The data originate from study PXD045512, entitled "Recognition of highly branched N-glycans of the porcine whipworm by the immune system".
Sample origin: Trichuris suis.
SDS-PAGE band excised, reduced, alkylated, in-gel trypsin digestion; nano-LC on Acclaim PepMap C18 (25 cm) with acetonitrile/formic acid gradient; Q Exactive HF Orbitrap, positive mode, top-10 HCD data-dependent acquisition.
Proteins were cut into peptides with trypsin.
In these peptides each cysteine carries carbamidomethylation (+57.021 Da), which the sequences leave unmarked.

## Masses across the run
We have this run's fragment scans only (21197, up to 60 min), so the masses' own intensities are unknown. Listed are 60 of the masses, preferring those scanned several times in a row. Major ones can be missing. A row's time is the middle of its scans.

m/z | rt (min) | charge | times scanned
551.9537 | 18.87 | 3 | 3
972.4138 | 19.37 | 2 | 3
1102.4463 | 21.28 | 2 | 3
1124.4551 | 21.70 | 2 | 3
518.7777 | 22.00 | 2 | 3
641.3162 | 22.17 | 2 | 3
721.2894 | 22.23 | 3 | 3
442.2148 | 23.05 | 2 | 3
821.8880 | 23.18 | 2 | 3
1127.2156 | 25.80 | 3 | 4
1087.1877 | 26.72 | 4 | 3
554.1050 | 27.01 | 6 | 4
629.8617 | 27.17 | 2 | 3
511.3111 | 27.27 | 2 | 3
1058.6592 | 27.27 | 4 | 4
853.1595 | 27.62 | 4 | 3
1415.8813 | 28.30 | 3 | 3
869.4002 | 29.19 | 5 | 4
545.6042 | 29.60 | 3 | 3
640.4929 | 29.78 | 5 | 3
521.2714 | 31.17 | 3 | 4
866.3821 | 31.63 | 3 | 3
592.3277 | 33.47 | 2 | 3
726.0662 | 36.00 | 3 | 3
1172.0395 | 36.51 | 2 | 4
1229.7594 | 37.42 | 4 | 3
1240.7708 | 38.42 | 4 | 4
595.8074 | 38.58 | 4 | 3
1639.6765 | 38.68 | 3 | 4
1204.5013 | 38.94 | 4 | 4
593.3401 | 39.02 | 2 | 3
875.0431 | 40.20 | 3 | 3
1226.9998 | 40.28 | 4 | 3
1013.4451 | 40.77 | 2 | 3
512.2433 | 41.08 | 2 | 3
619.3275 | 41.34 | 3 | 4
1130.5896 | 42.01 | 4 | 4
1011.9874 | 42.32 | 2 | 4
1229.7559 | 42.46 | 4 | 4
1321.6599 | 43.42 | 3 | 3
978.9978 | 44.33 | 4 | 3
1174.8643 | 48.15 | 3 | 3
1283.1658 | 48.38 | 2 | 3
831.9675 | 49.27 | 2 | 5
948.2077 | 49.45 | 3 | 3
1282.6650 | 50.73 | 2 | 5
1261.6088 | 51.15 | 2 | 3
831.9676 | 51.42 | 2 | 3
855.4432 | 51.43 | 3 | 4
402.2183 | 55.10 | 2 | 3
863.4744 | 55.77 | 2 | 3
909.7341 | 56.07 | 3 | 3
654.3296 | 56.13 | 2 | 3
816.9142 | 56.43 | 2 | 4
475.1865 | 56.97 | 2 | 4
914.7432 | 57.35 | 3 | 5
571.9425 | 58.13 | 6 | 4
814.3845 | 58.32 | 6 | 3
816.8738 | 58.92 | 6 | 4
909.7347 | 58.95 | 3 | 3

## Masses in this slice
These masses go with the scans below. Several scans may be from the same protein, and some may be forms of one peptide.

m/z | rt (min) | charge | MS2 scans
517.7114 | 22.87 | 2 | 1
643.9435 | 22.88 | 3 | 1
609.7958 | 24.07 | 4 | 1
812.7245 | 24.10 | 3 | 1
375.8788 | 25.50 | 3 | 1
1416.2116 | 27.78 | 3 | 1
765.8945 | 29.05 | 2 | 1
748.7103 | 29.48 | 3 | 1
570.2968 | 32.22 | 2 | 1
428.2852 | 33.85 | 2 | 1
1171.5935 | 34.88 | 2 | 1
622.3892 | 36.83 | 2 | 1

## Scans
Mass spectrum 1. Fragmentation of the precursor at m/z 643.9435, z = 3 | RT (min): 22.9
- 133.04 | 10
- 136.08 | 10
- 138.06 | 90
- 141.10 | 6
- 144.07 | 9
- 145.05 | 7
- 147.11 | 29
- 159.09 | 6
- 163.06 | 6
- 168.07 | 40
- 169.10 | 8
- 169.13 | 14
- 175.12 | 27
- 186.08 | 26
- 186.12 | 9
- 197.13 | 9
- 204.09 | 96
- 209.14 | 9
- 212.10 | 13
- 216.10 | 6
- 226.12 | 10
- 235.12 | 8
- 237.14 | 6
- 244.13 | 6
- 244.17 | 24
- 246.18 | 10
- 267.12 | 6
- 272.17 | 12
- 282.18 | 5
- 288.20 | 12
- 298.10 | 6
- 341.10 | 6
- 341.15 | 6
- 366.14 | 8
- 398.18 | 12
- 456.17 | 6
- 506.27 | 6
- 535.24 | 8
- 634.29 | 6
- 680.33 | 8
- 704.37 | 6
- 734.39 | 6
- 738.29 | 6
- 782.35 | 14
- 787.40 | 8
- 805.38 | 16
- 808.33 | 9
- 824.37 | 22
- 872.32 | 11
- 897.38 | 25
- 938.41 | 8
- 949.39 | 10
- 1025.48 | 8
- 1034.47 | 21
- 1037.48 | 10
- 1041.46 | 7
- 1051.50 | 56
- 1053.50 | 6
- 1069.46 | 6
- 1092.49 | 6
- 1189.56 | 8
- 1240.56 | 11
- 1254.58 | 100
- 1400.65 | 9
What it could be: no peptide assigned

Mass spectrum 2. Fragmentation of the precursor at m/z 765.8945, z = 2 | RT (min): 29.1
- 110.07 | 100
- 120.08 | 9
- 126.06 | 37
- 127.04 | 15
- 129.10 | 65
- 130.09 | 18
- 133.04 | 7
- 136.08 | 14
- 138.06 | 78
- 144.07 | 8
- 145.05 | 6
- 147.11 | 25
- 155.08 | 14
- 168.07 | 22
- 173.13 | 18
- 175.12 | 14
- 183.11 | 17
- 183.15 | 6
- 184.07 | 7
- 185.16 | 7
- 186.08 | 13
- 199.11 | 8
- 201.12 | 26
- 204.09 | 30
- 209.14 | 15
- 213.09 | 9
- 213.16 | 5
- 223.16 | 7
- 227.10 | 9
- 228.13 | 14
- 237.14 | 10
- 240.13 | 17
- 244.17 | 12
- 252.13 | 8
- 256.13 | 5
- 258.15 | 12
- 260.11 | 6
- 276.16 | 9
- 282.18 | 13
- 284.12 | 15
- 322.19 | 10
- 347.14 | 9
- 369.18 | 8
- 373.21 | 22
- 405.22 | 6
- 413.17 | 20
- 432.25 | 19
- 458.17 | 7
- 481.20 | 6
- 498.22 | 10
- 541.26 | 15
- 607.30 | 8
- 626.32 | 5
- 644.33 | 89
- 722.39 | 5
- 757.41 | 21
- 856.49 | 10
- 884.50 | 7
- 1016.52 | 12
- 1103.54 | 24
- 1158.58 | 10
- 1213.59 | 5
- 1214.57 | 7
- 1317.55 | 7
What it could be: {"VTVQSCVIPDGVEK": "almost certain"}
Annotated peaks: 147.11 y1; 276.16 y2; 432.25 y4; 644.33 y6; 757.41 y7; 1016.52 y9; 1103.54 y10; 201.12 b2; 129.10 y1-H2O; 130.09 y1-NH3; 258.15 y2-H2O; 626.32 y6-H2O; 1213.59 y11-H2O; 1214.57 y11-NH3; 607.30 y11-H2O^2; 183.11 b2-H2O; 282.18 b3-H2O; 173.13 a2; 347.14 int SCV; 369.18 int PDGV; 498.22 int PDGVE; 133.04 imm(C(cam))

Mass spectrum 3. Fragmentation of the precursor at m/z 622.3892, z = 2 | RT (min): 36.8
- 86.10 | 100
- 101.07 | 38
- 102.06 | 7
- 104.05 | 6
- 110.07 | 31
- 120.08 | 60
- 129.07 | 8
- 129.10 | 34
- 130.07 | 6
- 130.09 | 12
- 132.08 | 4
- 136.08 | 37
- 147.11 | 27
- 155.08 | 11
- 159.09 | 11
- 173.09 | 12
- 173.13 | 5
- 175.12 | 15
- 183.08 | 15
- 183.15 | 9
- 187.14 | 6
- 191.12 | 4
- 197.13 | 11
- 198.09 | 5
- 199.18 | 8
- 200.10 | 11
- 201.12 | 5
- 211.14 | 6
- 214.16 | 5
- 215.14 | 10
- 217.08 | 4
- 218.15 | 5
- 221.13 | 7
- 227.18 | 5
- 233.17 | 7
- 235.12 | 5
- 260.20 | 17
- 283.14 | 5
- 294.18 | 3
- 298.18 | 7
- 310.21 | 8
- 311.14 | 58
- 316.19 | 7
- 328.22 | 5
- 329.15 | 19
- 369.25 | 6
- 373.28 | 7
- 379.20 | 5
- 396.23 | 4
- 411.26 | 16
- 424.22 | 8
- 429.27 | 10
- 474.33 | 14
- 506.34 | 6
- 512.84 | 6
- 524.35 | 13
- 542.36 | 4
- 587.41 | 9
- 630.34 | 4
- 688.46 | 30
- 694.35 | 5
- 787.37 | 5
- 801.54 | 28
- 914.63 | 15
What it could be: {"EAQLLTITILK picked at isotope +1": "almost certain"}
Annotated peaks: 147.11 y1; 260.20 y2; 373.28 y3; 474.33 y4; 587.41 y5; 688.46 y6; 801.54 y7; 914.63 y8; 329.15 b3; 129.10 y1-H2O; 130.09 y1-NH3; 512.84 y9-H2O^2; 183.08 b2-H2O; 311.14 b3-H2O; 424.22 b4-H2O; 102.06 a1; 173.09 a2; 187.14 int LT-CO; 197.13 int LT-H2O; 199.18 int LL-CO; 200.10 int AQ; 215.14 int LT; 227.18 int LL; 298.18 int TIT-H2O; 310.21 int LLT-H2O; 316.19 int TIT; 328.22 int LLT; 429.27 int LTIT; 86.10 imm(L/I); 101.07 imm(Q)

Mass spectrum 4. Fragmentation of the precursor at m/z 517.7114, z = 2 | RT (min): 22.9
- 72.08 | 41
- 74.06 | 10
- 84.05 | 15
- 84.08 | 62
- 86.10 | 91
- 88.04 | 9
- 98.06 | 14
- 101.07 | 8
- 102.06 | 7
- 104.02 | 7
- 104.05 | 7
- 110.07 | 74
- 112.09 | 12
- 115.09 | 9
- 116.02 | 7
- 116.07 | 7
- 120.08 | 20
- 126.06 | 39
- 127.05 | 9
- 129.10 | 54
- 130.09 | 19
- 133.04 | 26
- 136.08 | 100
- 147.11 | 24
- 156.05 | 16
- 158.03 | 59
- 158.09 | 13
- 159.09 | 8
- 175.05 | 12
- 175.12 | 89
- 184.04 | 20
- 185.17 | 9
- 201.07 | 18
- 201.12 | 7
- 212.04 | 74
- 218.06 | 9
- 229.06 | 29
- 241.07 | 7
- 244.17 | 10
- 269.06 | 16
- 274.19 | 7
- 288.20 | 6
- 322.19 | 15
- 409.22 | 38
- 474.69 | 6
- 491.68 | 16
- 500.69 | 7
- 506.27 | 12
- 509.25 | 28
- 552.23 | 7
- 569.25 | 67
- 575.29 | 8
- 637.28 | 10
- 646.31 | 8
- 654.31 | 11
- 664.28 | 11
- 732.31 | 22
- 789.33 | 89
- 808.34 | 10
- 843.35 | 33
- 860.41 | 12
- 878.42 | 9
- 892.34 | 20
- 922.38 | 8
What it could be: not identified

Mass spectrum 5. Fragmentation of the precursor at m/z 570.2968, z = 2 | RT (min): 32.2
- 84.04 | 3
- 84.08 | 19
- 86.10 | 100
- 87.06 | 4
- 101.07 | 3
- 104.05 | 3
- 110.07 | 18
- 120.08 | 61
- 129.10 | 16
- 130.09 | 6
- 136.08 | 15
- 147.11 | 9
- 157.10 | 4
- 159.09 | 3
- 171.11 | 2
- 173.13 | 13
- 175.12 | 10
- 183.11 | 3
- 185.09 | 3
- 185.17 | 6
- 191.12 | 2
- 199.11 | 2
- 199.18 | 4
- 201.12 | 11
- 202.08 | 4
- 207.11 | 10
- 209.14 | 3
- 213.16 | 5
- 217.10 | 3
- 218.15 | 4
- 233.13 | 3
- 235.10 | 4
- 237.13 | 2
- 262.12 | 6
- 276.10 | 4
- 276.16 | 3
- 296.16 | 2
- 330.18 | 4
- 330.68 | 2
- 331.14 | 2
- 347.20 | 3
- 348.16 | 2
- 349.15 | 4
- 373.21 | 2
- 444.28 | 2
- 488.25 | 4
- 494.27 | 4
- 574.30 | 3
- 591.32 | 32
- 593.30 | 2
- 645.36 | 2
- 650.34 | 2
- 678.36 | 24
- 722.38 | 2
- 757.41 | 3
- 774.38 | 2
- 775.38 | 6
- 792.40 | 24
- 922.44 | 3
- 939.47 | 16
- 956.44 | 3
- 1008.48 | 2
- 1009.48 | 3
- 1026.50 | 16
What it could be: {"ISFNSPFATR": "almost certain"}
Annotated peaks: 175.12 y1; 276.16 y2; 347.20 y3; 494.27 y4; 591.32 y5; 296.16 y5^2; 678.36 y6; 792.40 y7; 939.47 y8; 1026.50 y9; 201.12 b2; 574.30 y5-NH3; 330.68 y6-H2O^2; 922.44 y8-NH3; 1009.48 y9-NH3; 183.11 b2-H2O; 330.18 b3-H2O; 775.38 b7-H2O; 173.13 a2; 157.10 int SP-CO; 185.09 int SP; 202.08 int NS; 262.12 int FN; 331.14 int SFN-H2O; 349.15 int SFN; 86.10 imm(L/I); 87.06 imm(N); 120.08 imm(F)

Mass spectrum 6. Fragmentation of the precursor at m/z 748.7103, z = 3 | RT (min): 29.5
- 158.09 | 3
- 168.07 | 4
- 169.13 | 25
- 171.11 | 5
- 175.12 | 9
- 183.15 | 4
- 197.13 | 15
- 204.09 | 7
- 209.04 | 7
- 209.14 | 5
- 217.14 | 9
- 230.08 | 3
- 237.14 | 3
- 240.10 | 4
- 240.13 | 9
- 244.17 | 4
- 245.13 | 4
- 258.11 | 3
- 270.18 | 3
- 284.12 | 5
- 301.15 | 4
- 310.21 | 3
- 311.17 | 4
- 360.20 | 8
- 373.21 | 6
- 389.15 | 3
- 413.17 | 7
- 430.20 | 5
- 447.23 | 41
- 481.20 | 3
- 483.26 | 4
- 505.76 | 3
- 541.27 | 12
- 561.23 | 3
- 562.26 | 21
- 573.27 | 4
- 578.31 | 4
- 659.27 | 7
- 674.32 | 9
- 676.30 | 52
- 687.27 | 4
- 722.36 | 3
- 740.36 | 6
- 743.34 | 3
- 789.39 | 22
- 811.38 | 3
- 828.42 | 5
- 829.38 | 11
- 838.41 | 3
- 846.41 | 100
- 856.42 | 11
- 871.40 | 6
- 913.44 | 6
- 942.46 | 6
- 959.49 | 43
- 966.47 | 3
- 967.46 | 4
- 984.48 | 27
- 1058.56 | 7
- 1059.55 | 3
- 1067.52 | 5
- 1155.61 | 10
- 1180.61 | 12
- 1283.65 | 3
What it could be: no peptide assigned

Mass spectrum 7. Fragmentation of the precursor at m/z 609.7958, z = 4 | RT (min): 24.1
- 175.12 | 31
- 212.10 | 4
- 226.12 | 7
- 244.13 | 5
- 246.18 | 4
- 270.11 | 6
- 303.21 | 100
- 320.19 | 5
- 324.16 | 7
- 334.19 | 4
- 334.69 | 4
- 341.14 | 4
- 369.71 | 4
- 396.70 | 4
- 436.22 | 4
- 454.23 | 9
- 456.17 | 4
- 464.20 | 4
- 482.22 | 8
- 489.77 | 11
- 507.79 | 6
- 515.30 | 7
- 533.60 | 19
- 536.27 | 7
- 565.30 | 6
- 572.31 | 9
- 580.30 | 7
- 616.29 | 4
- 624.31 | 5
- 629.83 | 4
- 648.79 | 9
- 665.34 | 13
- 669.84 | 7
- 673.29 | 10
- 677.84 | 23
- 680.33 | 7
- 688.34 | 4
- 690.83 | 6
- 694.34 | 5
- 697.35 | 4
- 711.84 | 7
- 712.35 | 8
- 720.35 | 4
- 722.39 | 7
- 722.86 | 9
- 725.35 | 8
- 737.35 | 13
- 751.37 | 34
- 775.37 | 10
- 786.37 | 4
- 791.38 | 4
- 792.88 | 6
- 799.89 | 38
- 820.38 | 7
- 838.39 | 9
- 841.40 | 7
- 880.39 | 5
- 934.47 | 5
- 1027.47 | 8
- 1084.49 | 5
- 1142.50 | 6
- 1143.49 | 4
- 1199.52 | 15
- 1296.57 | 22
What it could be: {"[+42.0106]-ADKPPEGTPGDADELRTEPDKR": "almost certain"}
Annotated peaks: 175.12 y1; 303.21 y2; 515.30 y4; 507.79 y8^2; 572.31 y9^2; 629.83 y10^2; 665.34 y11^2; 722.86 y12^2; 751.37 y13^2; 799.89 y14^2; 533.60 y14^3; 454.23 b4; 680.33 b6; 737.35 b7; 838.39 b8; 791.38 y14-NH3^2; 436.22 b4-H2O; 820.38 b8-H2O; 244.13 int DK; 270.11 int PGD; 324.16 int PPE; 456.17 int PGDAD; 482.22 int PPEGT

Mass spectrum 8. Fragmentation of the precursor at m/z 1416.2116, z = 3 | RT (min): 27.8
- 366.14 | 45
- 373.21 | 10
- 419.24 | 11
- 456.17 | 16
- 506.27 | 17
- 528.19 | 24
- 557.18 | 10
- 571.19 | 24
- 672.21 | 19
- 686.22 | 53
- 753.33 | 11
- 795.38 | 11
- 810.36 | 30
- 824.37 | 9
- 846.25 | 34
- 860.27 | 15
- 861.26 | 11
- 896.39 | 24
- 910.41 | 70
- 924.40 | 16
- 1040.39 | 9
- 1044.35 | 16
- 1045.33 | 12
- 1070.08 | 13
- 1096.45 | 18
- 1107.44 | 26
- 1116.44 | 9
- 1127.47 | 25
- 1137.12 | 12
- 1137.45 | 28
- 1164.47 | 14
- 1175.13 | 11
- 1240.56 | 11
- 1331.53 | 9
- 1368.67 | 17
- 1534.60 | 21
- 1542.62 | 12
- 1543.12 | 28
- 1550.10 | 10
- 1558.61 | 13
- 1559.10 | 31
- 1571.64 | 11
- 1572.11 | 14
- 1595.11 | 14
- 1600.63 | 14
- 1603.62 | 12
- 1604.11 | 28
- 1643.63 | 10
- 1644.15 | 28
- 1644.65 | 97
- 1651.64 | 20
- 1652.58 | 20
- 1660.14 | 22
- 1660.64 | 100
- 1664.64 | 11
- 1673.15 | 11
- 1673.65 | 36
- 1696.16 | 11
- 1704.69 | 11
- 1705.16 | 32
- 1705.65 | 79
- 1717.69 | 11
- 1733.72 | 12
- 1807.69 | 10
What it could be: unassigned

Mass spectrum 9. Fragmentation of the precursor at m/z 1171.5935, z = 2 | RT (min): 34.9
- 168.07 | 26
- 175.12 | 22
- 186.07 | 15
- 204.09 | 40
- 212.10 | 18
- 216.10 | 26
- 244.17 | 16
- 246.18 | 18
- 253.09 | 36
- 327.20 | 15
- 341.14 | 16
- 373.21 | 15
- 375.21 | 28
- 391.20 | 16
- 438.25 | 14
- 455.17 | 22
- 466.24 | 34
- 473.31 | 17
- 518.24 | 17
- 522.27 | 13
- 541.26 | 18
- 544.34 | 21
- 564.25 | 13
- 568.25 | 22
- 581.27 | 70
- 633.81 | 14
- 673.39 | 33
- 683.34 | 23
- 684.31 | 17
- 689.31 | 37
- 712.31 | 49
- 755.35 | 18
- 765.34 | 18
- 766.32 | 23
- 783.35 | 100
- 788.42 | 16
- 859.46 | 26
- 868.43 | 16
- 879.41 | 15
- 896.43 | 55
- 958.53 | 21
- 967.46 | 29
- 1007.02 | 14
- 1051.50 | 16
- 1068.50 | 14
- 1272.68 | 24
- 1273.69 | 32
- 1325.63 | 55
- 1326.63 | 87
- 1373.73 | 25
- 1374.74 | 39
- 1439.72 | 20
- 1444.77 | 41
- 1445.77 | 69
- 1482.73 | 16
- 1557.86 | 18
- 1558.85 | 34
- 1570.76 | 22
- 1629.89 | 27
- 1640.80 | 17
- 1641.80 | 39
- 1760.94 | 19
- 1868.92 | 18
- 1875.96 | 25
What it could be: {"ASTNVN[+0.9840]IAMLPFTYKPGMNDR picked at isotope +1": "less likely", "ASTNVNIAMLPFTYKPGMNDR picked at isotope +2": "less likely", "ASTN[+0.9840]VNIAMLPFTYKPGMNDR picked at isotope +1": "less likely"}
Either deamidation, or the instrument picked a heavier isotope.
Annotated peaks (top candidate): 175.12 y1; 689.31 y6; 1325.63 y11; 1640.80 y14; 1868.92 y16; 868.43 y15-H2O^2; 683.34 b7-H2O; 755.35 b8-NH3; 1326.63 y11 iso1; 1641.80 y14 iso1

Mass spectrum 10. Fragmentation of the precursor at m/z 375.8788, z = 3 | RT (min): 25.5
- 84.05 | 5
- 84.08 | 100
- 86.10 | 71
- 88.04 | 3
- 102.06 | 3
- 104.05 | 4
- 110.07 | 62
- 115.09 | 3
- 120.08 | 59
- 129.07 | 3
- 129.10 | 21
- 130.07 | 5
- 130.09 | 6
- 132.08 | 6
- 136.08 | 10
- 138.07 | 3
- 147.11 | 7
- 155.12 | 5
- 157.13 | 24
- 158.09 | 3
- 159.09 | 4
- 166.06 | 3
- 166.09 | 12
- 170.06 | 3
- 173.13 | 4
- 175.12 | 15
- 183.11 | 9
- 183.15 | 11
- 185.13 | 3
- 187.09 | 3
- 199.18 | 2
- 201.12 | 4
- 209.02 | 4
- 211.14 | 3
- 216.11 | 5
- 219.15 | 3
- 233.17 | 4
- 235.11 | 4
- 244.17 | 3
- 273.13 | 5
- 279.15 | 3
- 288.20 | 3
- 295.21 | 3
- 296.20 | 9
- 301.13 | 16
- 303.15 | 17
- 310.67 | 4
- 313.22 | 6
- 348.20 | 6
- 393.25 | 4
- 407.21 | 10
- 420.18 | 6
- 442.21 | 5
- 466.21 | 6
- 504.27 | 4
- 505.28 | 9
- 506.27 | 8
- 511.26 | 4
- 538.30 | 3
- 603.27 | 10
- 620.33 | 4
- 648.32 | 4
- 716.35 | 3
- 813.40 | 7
What it could be: {"KAIPIHYHF": "almost certain"}
Annotated peaks: 166.09 y1; 303.15 y2; 466.21 y3; 603.27 y4; 716.35 y5; 813.40 y6; 407.21 y6^2; 313.22 b3; 183.11 b2-NH3; 295.21 b3-H2O; 296.20 b3-NH3; 393.25 b4-NH3; 157.13 int AI-CO; 183.15 int IP-CO; 185.13 int AI; 211.14 int IP; 273.13 int HY-CO; 301.13 int HY; 348.20 int PIH; 511.26 int PIHY; 648.32 int PIHYH; 84.08 imm(K-NH3); 86.10 imm(L/I); 110.07 imm(H); 120.08 imm(F); 136.08 imm(Y)

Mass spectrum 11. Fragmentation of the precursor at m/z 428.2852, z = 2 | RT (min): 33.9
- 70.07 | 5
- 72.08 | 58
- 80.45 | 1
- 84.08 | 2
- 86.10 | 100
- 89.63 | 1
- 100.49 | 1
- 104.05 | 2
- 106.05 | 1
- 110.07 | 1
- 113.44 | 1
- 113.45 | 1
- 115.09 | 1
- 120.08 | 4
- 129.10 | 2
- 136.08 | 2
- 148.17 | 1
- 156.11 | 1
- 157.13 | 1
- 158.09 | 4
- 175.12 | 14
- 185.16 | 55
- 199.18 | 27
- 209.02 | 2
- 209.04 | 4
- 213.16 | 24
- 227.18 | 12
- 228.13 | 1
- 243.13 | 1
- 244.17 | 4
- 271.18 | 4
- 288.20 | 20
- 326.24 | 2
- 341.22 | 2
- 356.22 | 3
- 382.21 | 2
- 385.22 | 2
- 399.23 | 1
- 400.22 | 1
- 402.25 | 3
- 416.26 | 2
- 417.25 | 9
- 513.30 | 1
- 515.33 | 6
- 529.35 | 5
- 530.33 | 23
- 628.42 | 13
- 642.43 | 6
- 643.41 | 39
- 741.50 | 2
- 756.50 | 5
What it could be: {"LVLELLR": "less likely", "LVLLELR": "less likely"}
The peaks leave doubt about the order of one residue pair.
Annotated peaks (top candidate): 175.12 y1; 288.20 y2; 530.33 y4; 643.41 y5; 213.16 b2; 326.24 b3; 158.09 y1-NH3; 271.18 y2-NH3; 513.30 y4-NH3; 185.16 a2; 199.18 int LL-CO; 227.18 int LL; 243.13 int LE; 356.22 int LEL; 72.08 imm(V); 86.10 imm(L/I)

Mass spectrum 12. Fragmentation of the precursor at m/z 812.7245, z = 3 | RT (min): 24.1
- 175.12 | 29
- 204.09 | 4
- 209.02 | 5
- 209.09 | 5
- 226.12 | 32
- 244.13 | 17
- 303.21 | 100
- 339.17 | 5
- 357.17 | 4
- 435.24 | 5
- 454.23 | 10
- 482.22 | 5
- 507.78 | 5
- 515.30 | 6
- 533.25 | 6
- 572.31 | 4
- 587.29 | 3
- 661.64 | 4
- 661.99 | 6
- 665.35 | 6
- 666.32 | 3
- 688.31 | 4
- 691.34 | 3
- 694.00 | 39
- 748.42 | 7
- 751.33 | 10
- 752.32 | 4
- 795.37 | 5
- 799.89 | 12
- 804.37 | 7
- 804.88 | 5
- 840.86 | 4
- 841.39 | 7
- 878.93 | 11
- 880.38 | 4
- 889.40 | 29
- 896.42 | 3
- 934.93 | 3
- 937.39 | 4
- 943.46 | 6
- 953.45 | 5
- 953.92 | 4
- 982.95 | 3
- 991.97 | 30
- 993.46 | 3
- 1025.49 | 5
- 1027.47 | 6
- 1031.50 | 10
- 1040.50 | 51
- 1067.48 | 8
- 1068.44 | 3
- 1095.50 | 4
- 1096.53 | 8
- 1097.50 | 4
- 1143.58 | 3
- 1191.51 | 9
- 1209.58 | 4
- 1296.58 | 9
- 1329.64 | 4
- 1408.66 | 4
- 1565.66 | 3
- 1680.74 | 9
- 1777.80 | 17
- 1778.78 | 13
The same neutral mass as scan 7, at another charge and at about the same time. Shared peaks include that scan's b4, y1, y2, y4, y8^2, y9^2, y11^2 and y14^2.
What it could be: {"[+42.0106]-ADKPPEGTPGDADELRTEPDKR": "highly likely"}
Annotated peaks: 175.12 y1; 303.21 y2; 515.30 y4; 507.78 y8^2; 572.31 y9^2; 665.35 y11^2; 799.89 y14^2; 878.93 y16^2; 943.46 y17^2; 991.97 y18^2; 1040.50 y19^2; 694.00 y19^3; 357.17 b3; 454.23 b4; 1067.48 b20^2; 934.93 y17-NH3^2; 982.95 y18-H2O^2; 1031.50 y19-H2O^2; 339.17 b3-H2O; 244.13 int DK; 482.22 int PPEGT

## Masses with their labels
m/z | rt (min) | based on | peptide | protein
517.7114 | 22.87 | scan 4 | unknown | -
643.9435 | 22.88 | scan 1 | unknown | -
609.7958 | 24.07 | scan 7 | [+42.0106]-ADKPPEGTPGDADELRTEPDKR | Major sperm protein (A0A085M4Y3)
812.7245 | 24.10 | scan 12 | [+42.0106]-ADKPPEGTPGDADELRTEPDKR | Major sperm protein (A0A085M4Y3)
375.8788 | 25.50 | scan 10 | KAIPIHYHF | Major sperm protein (A0A085M4Y3)
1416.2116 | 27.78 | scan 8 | unknown | -
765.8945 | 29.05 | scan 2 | VTVQSCVIPDGVEK | Major sperm protein (A0A085M4Y3)
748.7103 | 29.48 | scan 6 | unknown | -
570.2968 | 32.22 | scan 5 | ISFNSPFATR | Major sperm protein (A0A085M4Y3)
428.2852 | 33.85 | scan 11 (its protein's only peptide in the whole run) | LVLELLR (only a guess) | Bromodomain protein (A0A085N8K3), if the peptide is right (rests on one peptide)
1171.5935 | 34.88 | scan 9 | ASTNVN[+0.9840]IAMLPFTYKPGMNDR picked at isotope +1 (only a guess) | Major sperm protein (A0A085M4Y3), if the peptide is right
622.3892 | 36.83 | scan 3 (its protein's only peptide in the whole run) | EAQLLTITILK picked at isotope +1 | Proteasome subunit alpha type (A0A085LN95) (rests on one peptide)

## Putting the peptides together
- Scans 2, 5, 7, 10 and 12: 4 peptides of Major sperm protein (M513_06842, A0A085M4Y3). These scans cover residues 2-33, 94-107 and 123-131 of its 131 residues. Scan 9 may belong here too.